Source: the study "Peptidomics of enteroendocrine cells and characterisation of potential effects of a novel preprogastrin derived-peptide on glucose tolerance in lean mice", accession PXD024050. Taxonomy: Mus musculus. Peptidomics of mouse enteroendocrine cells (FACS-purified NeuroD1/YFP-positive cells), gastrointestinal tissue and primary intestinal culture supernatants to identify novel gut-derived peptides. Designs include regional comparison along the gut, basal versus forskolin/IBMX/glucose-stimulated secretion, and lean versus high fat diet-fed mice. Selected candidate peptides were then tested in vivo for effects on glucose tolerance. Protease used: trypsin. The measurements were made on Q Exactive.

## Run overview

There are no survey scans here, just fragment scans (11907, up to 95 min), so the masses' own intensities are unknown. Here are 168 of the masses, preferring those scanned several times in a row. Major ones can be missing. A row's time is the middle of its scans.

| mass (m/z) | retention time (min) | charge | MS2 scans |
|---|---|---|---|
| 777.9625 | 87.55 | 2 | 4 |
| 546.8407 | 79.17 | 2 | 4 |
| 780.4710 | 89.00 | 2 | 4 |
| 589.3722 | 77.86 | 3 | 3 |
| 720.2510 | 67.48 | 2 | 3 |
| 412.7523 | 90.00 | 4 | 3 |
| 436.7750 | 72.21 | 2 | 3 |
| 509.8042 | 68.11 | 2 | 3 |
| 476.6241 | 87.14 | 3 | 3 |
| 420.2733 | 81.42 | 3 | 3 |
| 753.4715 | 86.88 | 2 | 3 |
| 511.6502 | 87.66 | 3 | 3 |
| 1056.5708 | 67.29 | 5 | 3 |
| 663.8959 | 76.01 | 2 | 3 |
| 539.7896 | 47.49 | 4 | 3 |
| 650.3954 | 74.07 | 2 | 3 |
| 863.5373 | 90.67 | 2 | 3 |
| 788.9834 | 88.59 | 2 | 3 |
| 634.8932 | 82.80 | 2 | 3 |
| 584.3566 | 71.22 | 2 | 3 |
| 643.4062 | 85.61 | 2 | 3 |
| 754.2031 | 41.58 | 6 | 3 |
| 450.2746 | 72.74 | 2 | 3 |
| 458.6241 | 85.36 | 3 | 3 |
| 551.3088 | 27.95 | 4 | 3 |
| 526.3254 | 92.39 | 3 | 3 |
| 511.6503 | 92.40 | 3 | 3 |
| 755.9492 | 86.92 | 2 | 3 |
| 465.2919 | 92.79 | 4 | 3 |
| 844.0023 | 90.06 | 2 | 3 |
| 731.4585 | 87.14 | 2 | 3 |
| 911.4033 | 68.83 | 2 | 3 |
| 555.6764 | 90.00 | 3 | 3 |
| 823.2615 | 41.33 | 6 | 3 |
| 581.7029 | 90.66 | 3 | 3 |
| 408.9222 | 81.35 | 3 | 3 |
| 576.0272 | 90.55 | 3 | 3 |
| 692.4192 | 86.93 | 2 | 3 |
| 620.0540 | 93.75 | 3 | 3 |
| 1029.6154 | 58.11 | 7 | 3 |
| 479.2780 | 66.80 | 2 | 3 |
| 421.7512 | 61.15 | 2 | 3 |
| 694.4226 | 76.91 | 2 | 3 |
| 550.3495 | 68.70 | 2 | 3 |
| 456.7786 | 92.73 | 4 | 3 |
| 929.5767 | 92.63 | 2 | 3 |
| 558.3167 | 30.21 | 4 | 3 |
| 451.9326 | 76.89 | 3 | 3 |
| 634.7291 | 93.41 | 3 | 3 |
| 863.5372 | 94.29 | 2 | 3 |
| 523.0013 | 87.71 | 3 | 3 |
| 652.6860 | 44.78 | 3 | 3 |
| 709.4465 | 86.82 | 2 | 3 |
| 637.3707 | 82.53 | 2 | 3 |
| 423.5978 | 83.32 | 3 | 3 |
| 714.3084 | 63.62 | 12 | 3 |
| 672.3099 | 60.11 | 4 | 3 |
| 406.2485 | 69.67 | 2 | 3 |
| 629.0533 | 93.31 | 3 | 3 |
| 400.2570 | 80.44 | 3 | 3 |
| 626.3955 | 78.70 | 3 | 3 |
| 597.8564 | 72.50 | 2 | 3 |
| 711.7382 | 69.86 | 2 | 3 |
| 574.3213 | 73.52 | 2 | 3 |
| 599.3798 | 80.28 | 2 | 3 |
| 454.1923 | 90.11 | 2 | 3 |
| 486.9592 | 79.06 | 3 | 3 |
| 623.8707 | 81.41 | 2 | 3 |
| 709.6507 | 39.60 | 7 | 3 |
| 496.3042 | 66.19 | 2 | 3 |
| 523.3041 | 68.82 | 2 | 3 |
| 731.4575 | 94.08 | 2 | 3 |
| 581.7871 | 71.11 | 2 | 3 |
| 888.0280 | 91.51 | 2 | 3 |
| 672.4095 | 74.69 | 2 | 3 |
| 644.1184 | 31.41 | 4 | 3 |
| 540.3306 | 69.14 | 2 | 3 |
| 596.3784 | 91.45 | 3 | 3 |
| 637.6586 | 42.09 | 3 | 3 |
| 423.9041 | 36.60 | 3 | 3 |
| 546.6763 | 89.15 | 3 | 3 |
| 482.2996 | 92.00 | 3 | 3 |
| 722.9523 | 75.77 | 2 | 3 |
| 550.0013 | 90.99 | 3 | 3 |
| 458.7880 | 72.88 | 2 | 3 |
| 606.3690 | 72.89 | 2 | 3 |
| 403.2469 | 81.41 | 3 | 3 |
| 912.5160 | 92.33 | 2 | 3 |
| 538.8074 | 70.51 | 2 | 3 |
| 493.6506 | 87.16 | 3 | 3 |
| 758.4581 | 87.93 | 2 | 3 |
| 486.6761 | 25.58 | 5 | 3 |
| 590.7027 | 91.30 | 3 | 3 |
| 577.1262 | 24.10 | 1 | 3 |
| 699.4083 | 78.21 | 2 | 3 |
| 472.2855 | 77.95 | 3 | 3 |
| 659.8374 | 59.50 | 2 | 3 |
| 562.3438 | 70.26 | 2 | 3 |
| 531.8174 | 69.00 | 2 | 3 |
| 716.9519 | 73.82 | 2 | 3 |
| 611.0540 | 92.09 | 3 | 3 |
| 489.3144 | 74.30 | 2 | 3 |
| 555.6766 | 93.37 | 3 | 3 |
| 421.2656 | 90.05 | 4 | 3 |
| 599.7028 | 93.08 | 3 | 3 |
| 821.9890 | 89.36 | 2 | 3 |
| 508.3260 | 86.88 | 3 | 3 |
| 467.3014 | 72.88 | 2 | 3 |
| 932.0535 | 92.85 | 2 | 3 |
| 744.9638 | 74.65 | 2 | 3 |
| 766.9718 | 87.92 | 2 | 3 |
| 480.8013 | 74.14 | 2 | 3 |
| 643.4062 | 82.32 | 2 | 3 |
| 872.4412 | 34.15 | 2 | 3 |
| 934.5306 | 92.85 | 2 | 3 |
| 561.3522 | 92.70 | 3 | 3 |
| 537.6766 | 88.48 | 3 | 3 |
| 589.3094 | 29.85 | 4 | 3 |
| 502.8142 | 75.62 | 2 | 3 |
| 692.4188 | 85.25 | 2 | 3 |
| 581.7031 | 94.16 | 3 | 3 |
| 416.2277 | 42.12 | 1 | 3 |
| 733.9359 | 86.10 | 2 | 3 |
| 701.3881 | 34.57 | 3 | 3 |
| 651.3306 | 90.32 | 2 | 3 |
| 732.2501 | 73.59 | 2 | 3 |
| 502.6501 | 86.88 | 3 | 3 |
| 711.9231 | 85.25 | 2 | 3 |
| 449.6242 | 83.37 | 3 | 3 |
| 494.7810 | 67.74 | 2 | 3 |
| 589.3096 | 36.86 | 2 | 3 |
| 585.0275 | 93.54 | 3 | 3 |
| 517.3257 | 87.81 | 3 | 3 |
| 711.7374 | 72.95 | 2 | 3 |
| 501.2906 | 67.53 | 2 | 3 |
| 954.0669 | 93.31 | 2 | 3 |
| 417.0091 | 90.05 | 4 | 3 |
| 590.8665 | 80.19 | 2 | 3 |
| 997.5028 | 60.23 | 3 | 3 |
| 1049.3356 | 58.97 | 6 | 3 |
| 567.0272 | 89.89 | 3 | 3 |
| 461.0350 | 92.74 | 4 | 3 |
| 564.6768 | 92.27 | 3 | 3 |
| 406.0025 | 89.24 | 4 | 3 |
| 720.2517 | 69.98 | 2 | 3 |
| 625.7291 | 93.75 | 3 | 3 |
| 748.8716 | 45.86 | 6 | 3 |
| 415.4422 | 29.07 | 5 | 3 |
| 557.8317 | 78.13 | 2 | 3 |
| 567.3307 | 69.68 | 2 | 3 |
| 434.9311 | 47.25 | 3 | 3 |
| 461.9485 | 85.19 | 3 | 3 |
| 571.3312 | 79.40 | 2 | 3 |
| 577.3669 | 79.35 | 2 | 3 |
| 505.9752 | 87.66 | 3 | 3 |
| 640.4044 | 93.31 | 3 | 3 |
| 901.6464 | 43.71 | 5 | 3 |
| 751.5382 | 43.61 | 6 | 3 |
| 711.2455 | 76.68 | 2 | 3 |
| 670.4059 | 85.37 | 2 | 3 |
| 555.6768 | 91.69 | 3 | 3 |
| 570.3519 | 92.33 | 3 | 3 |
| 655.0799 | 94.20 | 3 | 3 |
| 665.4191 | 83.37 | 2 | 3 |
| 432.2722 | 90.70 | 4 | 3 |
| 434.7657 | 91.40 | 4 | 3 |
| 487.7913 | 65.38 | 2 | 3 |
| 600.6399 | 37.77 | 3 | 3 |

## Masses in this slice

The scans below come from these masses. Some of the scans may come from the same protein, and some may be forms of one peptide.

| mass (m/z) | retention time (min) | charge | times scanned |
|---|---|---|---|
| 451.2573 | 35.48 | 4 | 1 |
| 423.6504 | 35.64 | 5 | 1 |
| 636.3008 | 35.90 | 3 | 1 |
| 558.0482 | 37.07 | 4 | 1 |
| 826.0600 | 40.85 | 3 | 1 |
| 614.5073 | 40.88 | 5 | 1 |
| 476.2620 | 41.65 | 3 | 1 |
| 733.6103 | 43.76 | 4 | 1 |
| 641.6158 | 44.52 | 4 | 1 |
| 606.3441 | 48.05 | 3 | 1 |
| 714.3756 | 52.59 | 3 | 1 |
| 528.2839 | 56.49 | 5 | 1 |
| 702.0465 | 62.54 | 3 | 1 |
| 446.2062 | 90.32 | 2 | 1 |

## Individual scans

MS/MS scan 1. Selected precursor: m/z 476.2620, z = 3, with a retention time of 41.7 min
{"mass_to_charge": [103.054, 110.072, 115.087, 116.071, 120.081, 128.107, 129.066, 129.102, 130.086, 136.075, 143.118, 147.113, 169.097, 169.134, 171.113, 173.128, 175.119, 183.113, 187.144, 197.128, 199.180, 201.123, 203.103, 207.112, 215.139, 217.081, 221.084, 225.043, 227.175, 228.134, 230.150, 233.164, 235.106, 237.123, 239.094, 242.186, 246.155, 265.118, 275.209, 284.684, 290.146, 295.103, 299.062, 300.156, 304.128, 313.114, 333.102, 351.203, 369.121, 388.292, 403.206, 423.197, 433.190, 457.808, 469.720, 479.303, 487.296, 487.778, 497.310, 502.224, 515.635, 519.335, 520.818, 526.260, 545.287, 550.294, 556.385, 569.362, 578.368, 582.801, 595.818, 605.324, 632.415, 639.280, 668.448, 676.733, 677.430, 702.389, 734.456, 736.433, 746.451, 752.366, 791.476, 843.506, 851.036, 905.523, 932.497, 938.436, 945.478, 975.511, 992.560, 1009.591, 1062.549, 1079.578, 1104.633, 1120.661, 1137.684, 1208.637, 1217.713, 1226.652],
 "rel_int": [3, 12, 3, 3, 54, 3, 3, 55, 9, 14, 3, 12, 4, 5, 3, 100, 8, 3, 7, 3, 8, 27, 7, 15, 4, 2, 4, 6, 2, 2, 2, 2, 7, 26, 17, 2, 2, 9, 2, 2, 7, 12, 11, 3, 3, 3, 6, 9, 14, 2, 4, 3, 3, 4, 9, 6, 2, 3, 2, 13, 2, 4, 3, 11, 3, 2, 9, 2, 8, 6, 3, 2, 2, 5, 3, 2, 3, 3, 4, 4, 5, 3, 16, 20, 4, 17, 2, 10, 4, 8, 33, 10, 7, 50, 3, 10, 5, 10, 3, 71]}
Peaks accounted for: {"147.113": "y1 +K", "351.203": "y3 +GF", "479.303": "y4 +K", "578.368": "y5 +V", "677.430": "y6 +V", "734.456": "y7 +G", "791.476": "y8 +G", "905.523": "y9 +N", "992.560": "y10 +S", "1079.578": "y11 +S", "1226.652": "y12 +F", "201.123": "b2 +SL", "129.102": "y1-H2O", "130.086": "y1-NH3", "487.778": "y10-H2O++", "1062.549": "y11-NH3", "1208.637": "y12-H2O", "605.324": "y12-NH3++", "183.113": "b2-H2O", "173.128": "a2", "207.112": "int. FS-CO", "235.106": "int. FS", "120.081": "immonium F"}
Hits:
1. SLFSSNGGVVKGFK, 99%
Protein: Polypyrimidine tract-binding protein 1 (Ptbp1, P17225)
Likely co-fragmented peptide: TYIIGELHPDDR, charge 3, m/z 476.91; its peaks: y1 175.119, b2 265.118, y2 290.146, y4 502.224, y5 639.280, y6 752.366, y8 938.436

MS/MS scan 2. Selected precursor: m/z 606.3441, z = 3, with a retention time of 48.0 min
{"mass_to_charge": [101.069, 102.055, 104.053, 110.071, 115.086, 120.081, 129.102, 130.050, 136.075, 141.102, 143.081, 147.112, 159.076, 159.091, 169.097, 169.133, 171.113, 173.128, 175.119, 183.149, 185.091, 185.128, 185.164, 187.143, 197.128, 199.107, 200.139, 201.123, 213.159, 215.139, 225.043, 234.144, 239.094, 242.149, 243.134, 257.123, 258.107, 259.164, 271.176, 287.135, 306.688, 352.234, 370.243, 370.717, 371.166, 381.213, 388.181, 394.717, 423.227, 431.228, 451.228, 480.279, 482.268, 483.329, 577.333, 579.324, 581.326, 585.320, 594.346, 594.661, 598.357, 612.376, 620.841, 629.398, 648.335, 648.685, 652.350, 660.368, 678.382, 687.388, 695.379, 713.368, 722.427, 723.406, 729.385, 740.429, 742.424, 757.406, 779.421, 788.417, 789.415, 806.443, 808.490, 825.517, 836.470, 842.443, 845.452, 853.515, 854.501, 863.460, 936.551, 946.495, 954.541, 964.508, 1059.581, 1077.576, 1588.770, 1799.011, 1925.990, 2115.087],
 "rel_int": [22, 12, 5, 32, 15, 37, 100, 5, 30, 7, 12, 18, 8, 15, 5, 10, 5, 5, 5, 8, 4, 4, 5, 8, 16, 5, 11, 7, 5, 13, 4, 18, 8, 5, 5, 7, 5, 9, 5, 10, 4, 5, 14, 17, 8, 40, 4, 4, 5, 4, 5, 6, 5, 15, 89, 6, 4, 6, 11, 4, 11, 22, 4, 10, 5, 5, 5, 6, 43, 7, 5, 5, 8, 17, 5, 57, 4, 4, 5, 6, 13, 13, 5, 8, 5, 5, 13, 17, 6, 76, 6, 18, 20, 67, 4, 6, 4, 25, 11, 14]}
Peaks accounted for: {"147.112": "y1 +K", "234.144": "y2 +S", "381.213": "y3 +F", "480.279": "y4 +V", "577.333": "y5 +P", "678.382": "y6 +T", "806.443": "y7 +Q", "863.460": "y8 +G", "964.508": "y9 +T", "143.081": "b2 +AA", "271.176": "b3 +K", "370.243": "b4 +V", "483.329": "b5 +L", "612.376": "b6 +E", "306.688": "b6++", "740.429": "b7 +Q", "370.717": "b7++", "853.515": "b8 +L", "620.841": "b12++", "129.102": "y1-H2O", "660.368": "y6-H2O", "789.415": "y7-NH3", "394.717": "y7-H2O++", "845.452": "y8-H2O", "423.227": "y8-H2O++", "946.495": "y9-H2O", "1059.581": "y10-H2O", "352.234": "b4-H2O", "722.427": "b7-H2O", "723.406": "b7-NH3", "936.551": "b9-H2O", "115.086": "a2", "825.517": "a8", "159.076": "int. TG", "169.133": "int. PV-CO", "171.113": "int. TP-CO", "185.164": "int. VL-CO", "187.143": "int. LT-CO", "197.128": "int. PV", "199.107": "int. TP", "200.139": "int. AK", "213.159": "int. VL", "215.139": "int. LT", "242.149": "int. QL", "243.134": "int. LE", "258.107": "int. EQ", "287.135": "int. TGQ", "388.181": "int. TGQT", "431.228": "int. PVFS", "102.055": "immonium E", "120.081": "immonium F"}
Hits:
1. AAKVLEQLTGQTPVFSK, 99%
Protein: Large ribosomal subunit protein uL5 (Rpl11, Q9CXW4)

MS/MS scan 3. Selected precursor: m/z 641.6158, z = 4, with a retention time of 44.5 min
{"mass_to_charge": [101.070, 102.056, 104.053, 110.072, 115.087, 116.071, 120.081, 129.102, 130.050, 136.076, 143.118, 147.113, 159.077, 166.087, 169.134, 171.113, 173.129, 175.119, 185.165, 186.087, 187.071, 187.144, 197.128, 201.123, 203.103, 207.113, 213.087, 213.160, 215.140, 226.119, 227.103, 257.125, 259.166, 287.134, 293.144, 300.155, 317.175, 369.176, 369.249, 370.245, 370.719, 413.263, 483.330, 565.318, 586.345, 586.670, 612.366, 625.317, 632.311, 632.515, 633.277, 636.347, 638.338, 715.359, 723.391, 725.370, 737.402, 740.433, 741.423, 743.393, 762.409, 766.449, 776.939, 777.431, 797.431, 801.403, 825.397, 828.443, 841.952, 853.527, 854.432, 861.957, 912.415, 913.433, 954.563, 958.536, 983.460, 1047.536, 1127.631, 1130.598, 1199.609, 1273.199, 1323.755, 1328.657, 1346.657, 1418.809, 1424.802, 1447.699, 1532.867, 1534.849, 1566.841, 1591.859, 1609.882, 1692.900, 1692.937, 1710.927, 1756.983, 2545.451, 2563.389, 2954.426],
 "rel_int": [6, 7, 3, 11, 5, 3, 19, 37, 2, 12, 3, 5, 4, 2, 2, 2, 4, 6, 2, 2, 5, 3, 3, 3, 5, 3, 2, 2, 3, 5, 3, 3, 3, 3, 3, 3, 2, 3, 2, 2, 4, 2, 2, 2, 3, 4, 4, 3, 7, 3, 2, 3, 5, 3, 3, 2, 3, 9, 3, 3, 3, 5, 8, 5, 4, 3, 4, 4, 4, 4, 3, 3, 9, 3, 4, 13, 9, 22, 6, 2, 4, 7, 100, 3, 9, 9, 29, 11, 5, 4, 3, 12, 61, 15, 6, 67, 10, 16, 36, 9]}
Compared with scan 2, this peptide measures about 746.42 Da heavier. The peaks in common include scan 2's b4, b5, b6, b7 and b7++. Moved by the same mass: that scan's y3 to 1127.631 (y9 here), y5 to 1323.755 (y11 here), y6 to 1424.802 (y12 here), y8 to 1609.882 (y14 here), y9 to 1710.927 (y15 here).
Peaks accounted for: {"175.119": "y1 +R", "1127.631": "y9", "1323.755": "y11 +PV", "1424.802": "y12 +T", "776.939": "y13++ +Q", "1609.882": "y14 +G", "1710.927": "y15 +T", "370.245": "b4", "483.330": "b5 +L", "612.366": "b6 +E", "740.433": "b7 +Q", "370.719": "b7++", "954.563": "b9 +LT", "1534.849": "y13-H2O", "1591.859": "y14-H2O", "1418.809": "b14-H2O", "1566.841": "b15-NH3", "115.087": "a2", "159.077": "int. TG", "169.134": "int. PV-CO", "173.129": "int. TV-CO", "185.165": "int. VL-CO", "186.087": "int. GQ", "187.144": "int. LT-CO", "197.128": "int. PV", "201.123": "int. TV", "213.160": "int. VL", "215.140": "int. LT", "287.134": "int. TGQ", "101.070": "immonium Q", "102.056": "immonium E", "120.081": "immonium F", "136.076": "immonium Y"}
Hits:
1. AAKVLEQLTGQTPVFSKARYTVR, 99%
Protein: Large ribosomal subunit protein uL5 (Rpl11, Q9CXW4)

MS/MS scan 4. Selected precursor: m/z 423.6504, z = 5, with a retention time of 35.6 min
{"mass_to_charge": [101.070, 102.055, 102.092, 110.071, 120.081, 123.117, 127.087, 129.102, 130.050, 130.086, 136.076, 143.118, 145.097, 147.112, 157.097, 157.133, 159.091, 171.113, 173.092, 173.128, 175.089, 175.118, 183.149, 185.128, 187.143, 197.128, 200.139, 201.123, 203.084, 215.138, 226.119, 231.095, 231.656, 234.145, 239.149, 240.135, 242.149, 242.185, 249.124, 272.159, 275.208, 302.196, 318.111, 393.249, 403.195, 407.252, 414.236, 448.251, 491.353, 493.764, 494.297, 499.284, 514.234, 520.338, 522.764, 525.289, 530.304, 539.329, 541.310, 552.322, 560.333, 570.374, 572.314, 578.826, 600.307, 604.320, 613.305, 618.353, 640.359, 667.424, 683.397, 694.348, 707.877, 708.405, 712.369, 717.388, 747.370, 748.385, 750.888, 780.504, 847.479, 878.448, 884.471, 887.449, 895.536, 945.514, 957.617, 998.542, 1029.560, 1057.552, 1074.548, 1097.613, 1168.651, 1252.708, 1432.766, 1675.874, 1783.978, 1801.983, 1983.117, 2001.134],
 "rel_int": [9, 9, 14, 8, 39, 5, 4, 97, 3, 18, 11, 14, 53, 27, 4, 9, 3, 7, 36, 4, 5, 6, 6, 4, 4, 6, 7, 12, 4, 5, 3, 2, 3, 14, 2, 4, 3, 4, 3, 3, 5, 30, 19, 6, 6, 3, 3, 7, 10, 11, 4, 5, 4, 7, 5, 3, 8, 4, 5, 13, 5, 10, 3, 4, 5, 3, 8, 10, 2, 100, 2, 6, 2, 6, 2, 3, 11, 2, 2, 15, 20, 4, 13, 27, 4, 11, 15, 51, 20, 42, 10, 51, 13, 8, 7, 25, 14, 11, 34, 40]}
Peaks accounted for: {"147.112": "y1 +K", "393.249": "y3 +FV", "197.128": "y3++", "494.297": "y4 +T", "1432.766": "y13", "2001.134": "y18", "185.128": "b2 +LA", "129.102": "y1-H2O", "130.086": "y1-NH3", "707.877": "y13-H2O++", "1783.978": "y16-H2O", "1983.117": "y18-H2O", "157.133": "a2", "101.070": "immonium Q", "102.055": "immonium E", "120.081": "immonium F"}
Hits:
1. LAKIQKPTLDKPSAETFVK, 99%
Protein: Very-long-chain 3-oxoacyl-CoA reductase (Hsd17b12, O70503)

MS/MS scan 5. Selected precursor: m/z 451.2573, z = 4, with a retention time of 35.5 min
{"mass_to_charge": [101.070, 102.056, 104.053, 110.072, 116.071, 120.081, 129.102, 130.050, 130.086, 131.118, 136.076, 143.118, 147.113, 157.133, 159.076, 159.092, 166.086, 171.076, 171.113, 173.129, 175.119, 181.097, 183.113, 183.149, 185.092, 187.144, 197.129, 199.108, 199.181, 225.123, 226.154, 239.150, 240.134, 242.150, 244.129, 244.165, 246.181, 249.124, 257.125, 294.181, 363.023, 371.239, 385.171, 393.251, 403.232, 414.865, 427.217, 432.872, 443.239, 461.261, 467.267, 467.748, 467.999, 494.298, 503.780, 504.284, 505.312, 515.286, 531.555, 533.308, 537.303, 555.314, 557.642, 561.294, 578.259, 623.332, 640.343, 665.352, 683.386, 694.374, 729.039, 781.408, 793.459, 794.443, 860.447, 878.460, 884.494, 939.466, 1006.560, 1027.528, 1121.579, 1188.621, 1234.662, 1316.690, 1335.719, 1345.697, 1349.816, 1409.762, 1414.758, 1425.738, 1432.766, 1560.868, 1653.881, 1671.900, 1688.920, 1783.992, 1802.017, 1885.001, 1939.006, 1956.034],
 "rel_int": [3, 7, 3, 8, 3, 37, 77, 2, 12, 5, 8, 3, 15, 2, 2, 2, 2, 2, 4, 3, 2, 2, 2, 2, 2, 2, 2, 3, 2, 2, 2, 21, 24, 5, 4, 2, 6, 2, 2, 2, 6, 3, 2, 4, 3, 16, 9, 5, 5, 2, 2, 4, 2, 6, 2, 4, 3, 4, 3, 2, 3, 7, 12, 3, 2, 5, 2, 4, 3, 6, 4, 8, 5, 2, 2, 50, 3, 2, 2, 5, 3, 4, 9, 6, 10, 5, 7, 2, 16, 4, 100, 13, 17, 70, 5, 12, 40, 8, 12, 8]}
Against scan 4, the neutral mass is about 312.22 Da lighter. The peaks in common include scan 4's y1, y3, y3++, y4 and y13. Shifted by that mass: that scan's y18 to 1688.920 (y15 here).
Peaks accounted for: {"147.113": "y1 +K", "246.181": "y2 +V", "393.251": "y3 +F", "197.129": "y3++", "494.298": "y4 +T", "623.332": "y5 +E", "694.374": "y6 +A", "781.408": "y7 +S", "878.460": "y8 +P", "1006.560": "y9 +K", "503.780": "y9++", "1121.579": "y10 +D", "561.294": "y10++", "1234.662": "y11 +L", "1335.719": "y12 +T", "1432.766": "y13 +P", "1560.868": "y14 +K", "1688.920": "y15 +Q", "242.150": "b2 +IQ", "1409.762": "b13", "129.102": "y1-H2O", "130.086": "y1-NH3", "860.447": "y8-H2O", "1414.758": "y13-H2O", "1671.900": "y15-NH3", "225.123": "b2-NH3", "159.076": "int. SA", "171.113": "int. PT-CO", "181.097": "int. PT-H2O", "185.092": "int. PS", "199.108": "int. PT", "226.154": "int. KP", "244.129": "int. DK", "249.124": "int. TF", "385.171": "int. PSAE", "427.217": "int. PTLD", "555.314": "int. PTLDK", "101.070": "immonium Q", "102.056": "immonium E", "120.081": "immonium F"}
Hits:
1. IQKPTLDKPSAETFVK, 99%
Protein: Very-long-chain 3-oxoacyl-CoA reductase (Hsd17b12, O70503)

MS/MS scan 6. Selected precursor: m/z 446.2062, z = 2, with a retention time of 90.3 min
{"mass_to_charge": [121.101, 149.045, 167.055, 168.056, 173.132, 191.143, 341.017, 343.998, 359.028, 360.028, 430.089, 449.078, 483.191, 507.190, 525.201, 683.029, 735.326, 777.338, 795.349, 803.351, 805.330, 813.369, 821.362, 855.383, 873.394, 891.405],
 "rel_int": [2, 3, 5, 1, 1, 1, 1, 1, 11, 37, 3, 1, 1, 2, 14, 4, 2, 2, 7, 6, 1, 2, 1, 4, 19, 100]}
Peaks accounted for: none made
Hits: no peptide assigned

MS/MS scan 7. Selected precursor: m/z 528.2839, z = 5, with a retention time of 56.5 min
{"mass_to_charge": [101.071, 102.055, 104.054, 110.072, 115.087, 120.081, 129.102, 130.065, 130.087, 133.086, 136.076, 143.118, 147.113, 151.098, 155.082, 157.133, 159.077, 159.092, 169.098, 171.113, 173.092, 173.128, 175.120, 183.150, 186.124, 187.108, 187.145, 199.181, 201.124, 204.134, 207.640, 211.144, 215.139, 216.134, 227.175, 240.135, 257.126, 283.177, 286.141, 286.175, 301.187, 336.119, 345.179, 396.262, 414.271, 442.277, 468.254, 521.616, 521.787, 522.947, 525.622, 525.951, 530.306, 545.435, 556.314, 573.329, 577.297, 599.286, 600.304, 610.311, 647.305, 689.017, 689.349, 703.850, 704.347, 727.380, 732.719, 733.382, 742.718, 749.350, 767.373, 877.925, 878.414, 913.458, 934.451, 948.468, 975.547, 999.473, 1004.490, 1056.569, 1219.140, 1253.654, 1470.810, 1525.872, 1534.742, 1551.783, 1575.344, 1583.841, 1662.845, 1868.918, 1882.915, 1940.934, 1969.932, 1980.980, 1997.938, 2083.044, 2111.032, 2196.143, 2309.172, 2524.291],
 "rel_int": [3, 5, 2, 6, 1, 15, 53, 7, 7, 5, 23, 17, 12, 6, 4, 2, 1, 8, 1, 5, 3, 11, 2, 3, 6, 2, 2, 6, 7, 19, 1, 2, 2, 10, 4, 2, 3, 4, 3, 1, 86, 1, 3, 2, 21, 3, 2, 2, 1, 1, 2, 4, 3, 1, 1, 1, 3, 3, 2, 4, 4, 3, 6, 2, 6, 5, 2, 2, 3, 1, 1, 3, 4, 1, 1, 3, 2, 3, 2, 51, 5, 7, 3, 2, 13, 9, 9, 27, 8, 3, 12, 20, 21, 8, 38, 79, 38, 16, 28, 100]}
Peaks accounted for: {"147.113": "y1 +K", "204.134": "y2 +G", "301.187": "y3 +P", "151.098": "y3++", "414.271": "y4 +L", "207.640": "y4++", "975.547": "y9", "727.380": "y18+++", "2309.172": "y19 +E", "1219.140": "y20++ +K", "2524.291": "y21 +S", "201.124": "b2 +IS", "703.850": "b11++", "1534.742": "b12 +Q", "1662.845": "b13 +K", "913.458": "b14++ +Y", "1940.934": "b15 +D", "1997.938": "b16 +G", "999.473": "b16++", "2111.032": "b17 +I", "704.347": "b17+++", "129.102": "y1-H2O", "130.087": "y1-NH3", "186.124": "y2-H2O", "187.108": "y2-NH3", "283.177": "y3-H2O", "396.262": "y4-H2O", "1253.654": "y21-H2O++", "173.128": "a2", "2083.044": "a17", "143.118": "int. GI-CO", "155.082": "int. PG", "171.113": "int. GI", "183.150": "int. LP-CO", "199.181": "int. II-CO", "211.144": "int. LP", "216.134": "int. SK", "227.175": "int. II", "257.126": "int. QQ", "286.141": "int. DGI", "336.119": "int. YDG", "345.179": "int. SKE", "101.071": "immonium Q", "102.055": "immonium E", "104.054": "immonium M", "120.081": "immonium F", "136.076": "immonium Y", "159.092": "immonium W"}
Hits:
1. ISKEEAMRWFQQKYDGIILPGK, 99%
Protein: Large ribosomal subunit protein uL5 (Rpl11, Q9CXW4)

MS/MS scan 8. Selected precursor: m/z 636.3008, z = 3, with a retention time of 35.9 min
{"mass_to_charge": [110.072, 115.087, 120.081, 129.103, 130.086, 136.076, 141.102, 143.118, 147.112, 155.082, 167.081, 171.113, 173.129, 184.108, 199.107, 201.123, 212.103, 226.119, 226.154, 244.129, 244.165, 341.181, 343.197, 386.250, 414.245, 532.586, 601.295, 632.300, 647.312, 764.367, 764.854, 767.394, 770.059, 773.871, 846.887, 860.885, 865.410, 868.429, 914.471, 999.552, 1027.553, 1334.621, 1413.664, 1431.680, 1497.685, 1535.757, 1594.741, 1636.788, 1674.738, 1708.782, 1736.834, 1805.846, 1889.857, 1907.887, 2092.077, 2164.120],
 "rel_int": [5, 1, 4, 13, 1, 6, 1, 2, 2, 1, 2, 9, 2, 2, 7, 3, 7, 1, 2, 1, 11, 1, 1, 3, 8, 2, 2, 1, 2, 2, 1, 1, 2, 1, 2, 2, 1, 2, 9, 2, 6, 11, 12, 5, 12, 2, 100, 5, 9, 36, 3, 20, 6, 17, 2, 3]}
Peaks accounted for: {"647.312": "y5", "632.300": "y10++", "1334.621": "y11 +A", "1497.685": "y12 +Y", "1594.741": "y13 +P", "1708.782": "y14 +N", "1805.846": "y15 +P", "199.107": "b2 +TP", "171.113": "a2", "184.108": "int. PN-CO", "212.103": "int. PN", "136.076": "immonium Y"}
Hits:
1. TPNPYANQRSMPRPDY, 85%
Protein: Mucin-13 (Muc13, P19467)

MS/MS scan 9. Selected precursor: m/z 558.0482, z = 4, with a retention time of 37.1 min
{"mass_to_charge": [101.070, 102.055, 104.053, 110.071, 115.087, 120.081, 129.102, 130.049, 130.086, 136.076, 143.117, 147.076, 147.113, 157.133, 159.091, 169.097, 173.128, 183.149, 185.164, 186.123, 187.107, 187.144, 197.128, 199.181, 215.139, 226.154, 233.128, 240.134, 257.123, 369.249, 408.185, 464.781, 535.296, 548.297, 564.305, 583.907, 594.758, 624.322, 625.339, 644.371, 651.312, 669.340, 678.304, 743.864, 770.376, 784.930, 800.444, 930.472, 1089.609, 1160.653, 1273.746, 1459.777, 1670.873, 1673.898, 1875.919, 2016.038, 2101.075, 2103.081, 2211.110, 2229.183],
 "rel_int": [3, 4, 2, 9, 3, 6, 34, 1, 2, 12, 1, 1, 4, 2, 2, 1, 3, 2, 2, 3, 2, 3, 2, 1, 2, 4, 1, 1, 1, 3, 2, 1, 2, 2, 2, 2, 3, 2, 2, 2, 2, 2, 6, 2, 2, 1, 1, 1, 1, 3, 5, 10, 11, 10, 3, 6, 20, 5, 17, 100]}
Peaks accounted for: {"147.113": "y1 +K", "678.304": "y8", "408.185": "y9++ +H", "594.758": "y12++ +MEL", "651.312": "y13++ +L", "743.864": "y15++ +GK", "1875.919": "y18 +FEL", "2101.075": "y20 +PK", "226.154": "b2 +KP", "464.781": "b8++", "129.102": "y1-H2O", "130.086": "y1-NH3", "186.123": "y2-H2O", "187.107": "y2-NH3", "102.055": "immonium E", "104.053": "immonium M", "110.071": "immonium H", "120.081": "immonium F"}
Hits:
1. KPKFELGKLMELHGEGGSSGK, 90%
Protein: Small ribosomal subunit protein eS1 (Rps3a, P97351)

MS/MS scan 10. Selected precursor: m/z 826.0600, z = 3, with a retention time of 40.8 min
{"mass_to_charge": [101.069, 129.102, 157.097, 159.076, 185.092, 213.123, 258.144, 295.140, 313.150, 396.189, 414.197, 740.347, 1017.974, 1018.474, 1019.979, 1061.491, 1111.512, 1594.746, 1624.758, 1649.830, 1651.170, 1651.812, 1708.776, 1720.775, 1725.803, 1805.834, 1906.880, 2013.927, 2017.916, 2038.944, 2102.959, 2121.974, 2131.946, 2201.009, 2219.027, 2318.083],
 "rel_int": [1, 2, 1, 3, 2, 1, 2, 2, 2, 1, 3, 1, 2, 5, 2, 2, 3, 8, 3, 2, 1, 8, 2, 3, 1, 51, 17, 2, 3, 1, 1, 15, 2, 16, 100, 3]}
Against scan 8, this peptide measures about 569.28 Da heavier. Shared peaks include that scan's y13, y14 and y15.
Peaks accounted for: {"1594.746": "y13", "1708.776": "y14 +N", "1805.834": "y15 +P", "1906.880": "y16 +T", "1017.974": "y17++ +Q", "2121.974": "y18 +S", "1061.491": "y18++", "2219.027": "y19 +P", "2318.083": "y20 +V", "159.076": "b2 +TG", "258.144": "b3 +V", "740.347": "y12-H2O++", "2017.916": "y17-NH3", "2201.009": "y19-H2O", "129.102": "int. GV-CO", "157.097": "int. GV", "185.092": "int. PS", "295.140": "int. PSQ-H2O", "313.150": "int. PSQ", "414.197": "int. PSQT", "1018.474": "y17++ isotope"}
Hits:
1. TGVPSQTPNPYANQRSMPRPDY, 90%
Protein: Mucin-13 (Muc13, P19467)

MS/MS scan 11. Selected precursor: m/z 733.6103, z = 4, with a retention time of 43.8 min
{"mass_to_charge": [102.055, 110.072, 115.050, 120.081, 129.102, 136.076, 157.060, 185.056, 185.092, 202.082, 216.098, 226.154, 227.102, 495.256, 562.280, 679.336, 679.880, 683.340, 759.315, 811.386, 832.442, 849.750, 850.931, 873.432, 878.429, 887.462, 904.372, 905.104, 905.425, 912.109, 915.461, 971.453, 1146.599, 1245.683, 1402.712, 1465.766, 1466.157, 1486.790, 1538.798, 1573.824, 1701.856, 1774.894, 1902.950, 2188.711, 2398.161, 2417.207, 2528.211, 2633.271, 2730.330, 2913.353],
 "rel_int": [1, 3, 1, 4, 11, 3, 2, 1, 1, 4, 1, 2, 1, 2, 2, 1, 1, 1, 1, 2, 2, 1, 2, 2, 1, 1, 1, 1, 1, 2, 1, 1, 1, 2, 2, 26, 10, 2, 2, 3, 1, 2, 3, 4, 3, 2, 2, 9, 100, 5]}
Peaks accounted for: {"832.442": "y6", "1146.599": "y9 +KAD", "1245.683": "y10 +V", "679.880": "y11++ +L", "1486.790": "y12 +Q", "1573.824": "y13 +S", "887.462": "y15++ +AE", "1902.950": "y16 +E", "2417.207": "y20", "2633.271": "y22 +SE", "878.429": "y22+++", "2730.330": "y23 +P", "683.340": "y23++++", "202.082": "b2 +SN", "2528.211": "y21-H2O", "185.056": "b2-NH3", "185.092": "int. PS", "216.098": "int. SQ", "102.055": "immonium E"}
Hits:
1. SNPSEQEEKEAESQLVKADEMQRLR, 90%
Protein: DnaJ homolog subfamily C member 3 (Dnajc3, Q91YW3)

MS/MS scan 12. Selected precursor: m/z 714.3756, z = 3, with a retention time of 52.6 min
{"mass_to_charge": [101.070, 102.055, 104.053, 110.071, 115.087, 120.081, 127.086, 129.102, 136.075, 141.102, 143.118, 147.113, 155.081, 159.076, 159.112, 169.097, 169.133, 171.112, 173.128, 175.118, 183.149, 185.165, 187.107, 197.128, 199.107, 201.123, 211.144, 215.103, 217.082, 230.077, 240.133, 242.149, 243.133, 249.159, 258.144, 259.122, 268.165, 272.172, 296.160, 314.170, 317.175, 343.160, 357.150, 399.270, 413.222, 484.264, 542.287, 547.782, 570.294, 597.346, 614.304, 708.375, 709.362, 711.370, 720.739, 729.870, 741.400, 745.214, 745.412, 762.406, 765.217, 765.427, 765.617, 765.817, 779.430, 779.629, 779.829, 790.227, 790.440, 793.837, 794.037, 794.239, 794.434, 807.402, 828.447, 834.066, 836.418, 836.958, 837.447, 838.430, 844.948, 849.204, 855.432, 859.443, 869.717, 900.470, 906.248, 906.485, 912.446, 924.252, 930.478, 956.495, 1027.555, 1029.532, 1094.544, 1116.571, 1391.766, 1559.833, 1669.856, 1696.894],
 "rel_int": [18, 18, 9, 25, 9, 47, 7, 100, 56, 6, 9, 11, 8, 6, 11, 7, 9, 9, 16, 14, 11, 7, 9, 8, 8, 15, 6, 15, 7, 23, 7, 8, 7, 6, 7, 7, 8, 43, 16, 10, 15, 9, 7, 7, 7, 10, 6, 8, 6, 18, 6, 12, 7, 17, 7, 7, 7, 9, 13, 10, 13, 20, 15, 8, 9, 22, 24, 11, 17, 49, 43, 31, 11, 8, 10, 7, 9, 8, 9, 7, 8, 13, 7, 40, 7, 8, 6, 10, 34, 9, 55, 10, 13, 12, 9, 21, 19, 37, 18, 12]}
Peaks accounted for: {"175.118": "y1 +R", "413.222": "y3 +TH", "484.264": "y4 +A", "597.346": "y5 +L", "859.443": "y7 +FD", "930.478": "y8 +A", "1029.532": "y9 +V", "1116.571": "y10 +S", "230.077": "b2 +DN", "343.160": "b3 +I", "542.287": "b5 +KA", "855.432": "b8 +GQQ", "912.446": "b9 +G", "709.362": "b7-H2O", "1094.544": "b11-H2O", "547.782": "b11-H2O++", "906.485": "b18-H2O++", "708.375": "prec-H2O+++", "240.133": "int. GLS-H2O", "258.144": "int. GLS", "101.070": "immonium Q", "110.071": "immonium H", "120.081": "immonium F"}
Hits:
1. DNIKAGQQGLSVAFDLATHR, 99%
Protein: Methylmalonyl-CoA mutase, mitochondrial (Mmut, P16332)

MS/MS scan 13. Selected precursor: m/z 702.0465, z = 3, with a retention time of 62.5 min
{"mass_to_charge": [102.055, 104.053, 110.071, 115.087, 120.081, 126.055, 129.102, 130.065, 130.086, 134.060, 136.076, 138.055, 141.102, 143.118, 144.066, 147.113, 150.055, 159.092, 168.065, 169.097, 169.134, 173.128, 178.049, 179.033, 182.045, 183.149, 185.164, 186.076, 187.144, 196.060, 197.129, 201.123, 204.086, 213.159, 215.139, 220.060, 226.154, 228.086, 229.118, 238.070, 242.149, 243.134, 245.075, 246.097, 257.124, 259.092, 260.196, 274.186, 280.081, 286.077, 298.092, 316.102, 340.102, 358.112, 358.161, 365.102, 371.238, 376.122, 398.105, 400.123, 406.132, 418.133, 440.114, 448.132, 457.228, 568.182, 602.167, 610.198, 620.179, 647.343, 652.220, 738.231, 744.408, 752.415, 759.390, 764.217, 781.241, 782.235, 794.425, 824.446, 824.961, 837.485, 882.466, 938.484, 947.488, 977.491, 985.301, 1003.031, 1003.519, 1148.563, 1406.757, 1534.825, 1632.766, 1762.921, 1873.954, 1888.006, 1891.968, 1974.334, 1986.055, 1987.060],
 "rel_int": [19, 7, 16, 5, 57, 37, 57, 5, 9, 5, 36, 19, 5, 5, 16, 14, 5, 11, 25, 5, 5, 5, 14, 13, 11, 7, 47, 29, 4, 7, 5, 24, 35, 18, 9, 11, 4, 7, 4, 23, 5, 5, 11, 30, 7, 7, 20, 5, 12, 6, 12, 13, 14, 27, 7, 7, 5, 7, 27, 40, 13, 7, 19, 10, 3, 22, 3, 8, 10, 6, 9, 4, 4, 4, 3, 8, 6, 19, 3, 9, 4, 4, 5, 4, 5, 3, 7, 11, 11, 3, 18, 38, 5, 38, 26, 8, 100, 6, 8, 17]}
Peaks accounted for: {"147.113": "y1 +K", "260.196": "y2 +L", "647.343": "y11++", "1406.757": "y12 +L", "1534.825": "y13 +Q", "824.446": "y14++ +I", "1762.921": "y15 +D", "1891.968": "y16 +E", "1003.031": "y17++ +L", "213.159": "b2 +VL", "457.228": "b4 +ED", "129.102": "y1-H2O", "130.086": "y1-NH3", "759.390": "y13-NH3++", "1873.954": "y16-H2O", "1987.060": "y17-H2O", "794.425": "b7-NH3", "185.164": "a2", "358.161": "int. LED", "102.055": "immonium E", "120.081": "immonium F"}
Hits:
1. VLEDIQLNLFTRASEDLK, 99%
Protein: Bifunctional glutamate/proline--tRNA ligase (Eprs1, Q8CGC7)

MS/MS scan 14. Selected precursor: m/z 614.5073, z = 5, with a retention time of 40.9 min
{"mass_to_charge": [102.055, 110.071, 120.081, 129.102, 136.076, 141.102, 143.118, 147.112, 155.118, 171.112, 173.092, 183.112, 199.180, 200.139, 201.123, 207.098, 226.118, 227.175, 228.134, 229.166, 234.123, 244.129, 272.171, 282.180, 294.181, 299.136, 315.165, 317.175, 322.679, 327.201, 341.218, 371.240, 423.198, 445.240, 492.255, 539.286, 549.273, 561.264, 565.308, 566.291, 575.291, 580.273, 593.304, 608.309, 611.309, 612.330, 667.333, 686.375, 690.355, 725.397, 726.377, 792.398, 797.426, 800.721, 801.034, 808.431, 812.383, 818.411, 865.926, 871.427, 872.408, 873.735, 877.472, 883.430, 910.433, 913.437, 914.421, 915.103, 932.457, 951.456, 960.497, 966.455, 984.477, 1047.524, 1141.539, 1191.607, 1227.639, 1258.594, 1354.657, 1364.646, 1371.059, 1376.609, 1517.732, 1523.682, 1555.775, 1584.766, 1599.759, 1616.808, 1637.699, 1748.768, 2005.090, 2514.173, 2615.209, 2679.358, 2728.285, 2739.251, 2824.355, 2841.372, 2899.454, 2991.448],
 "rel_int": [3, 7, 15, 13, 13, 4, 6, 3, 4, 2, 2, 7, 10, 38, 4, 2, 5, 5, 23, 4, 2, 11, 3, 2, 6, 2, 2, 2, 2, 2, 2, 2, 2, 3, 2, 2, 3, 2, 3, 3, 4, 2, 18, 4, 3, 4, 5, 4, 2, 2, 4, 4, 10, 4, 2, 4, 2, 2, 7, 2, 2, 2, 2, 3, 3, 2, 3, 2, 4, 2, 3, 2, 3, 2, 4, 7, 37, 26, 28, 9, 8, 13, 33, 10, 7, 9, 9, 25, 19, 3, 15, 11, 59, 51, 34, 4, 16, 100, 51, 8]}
Peaks accounted for: {"726.377": "y6", "797.426": "y7 +A", "960.497": "y8 +Y", "1047.524": "y9 +S", "1258.594": "y11 +PN", "2514.173": "y21", "2615.209": "y22 +T", "872.408": "y22+++", "2728.285": "y23 +L", "1364.646": "y23++", "2841.372": "y24 +L", "228.134": "b2 +NI", "341.218": "b3 +L", "1616.808": "b13", "984.477": "b25+++", "2824.355": "y24-NH3", "200.139": "a2", "183.112": "int. LS-H2O", "199.180": "int. IL-CO", "201.123": "int. LS", "227.175": "int. IL", "299.136": "int. PNS", "110.071": "immonium H", "120.081": "immonium F", "136.076": "immonium Y"}
Hits:
1. NILLTDHFQYSRQGHPNSYALSRHDV, 90%
Protein: Solute carrier family 35 member E1 (Slc35e1, Q8CD26)
Likely co-fragmented peptide: INVYYNEATGGKYVPR, charge 3, m/z 615.32; its peaks: y2 272.171, b3 327.201, y3 371.240, y11 1191.607, y13 1517.732

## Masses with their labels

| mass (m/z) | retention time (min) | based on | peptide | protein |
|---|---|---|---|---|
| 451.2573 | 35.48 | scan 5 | IQKPTLDKPSAETFVK | Hsd17b12 |
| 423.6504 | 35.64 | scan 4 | LAKIQKPTLDKPSAETFVK | Hsd17b12 |
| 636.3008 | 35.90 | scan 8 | TPNPYANQRSMPRPDY | Muc13 |
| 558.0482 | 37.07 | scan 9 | KPKFELGKLMELHGEGGSSGK | Rps3a |
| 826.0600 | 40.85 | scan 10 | TGVPSQTPNPYANQRSMPRPDY | Muc13 |
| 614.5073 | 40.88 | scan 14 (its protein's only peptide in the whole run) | NILLTDHFQYSRQGHPNSYALSRHDV | Slc35e1 (rests on one peptide) |
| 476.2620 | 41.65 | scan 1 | SLFSSNGGVVKGFK | Ptbp1 |
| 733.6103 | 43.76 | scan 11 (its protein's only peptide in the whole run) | SNPSEQEEKEAESQLVKADEMQRLR | Dnajc3 (rests on one peptide) |
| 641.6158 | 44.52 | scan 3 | AAKVLEQLTGQTPVFSKARYTVR | Rpl11 |
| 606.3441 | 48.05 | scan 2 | AAKVLEQLTGQTPVFSK | Rpl11 |
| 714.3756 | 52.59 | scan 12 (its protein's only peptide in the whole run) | DNIKAGQQGLSVAFDLATHR | Mmut (rests on one peptide) |
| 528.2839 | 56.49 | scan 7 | ISKEEAMRWFQQKYDGIILPGK | Rpl11 |
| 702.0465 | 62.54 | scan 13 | VLEDIQLNLFTRASEDLK | Eprs1 |
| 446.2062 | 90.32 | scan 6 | unknown | - |

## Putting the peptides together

- Scans 2, 3 and 7: 3 peptides of Large ribosomal subunit protein uL5 (Rpl11, Q9CXW4). These scans cover residues 36-58 and 157-178 of its 178 residues.
- Scans 4 and 5: 2 peptides of Very-long-chain 3-oxoacyl-CoA reductase (Hsd17b12, O70503). These scans cover residues 239-257 of its 312 residues.
- Scans 8 and 10: 2 peptides of Mucin-13 (Muc13, P19467). These scans cover residues 552-573 of its 573 residues.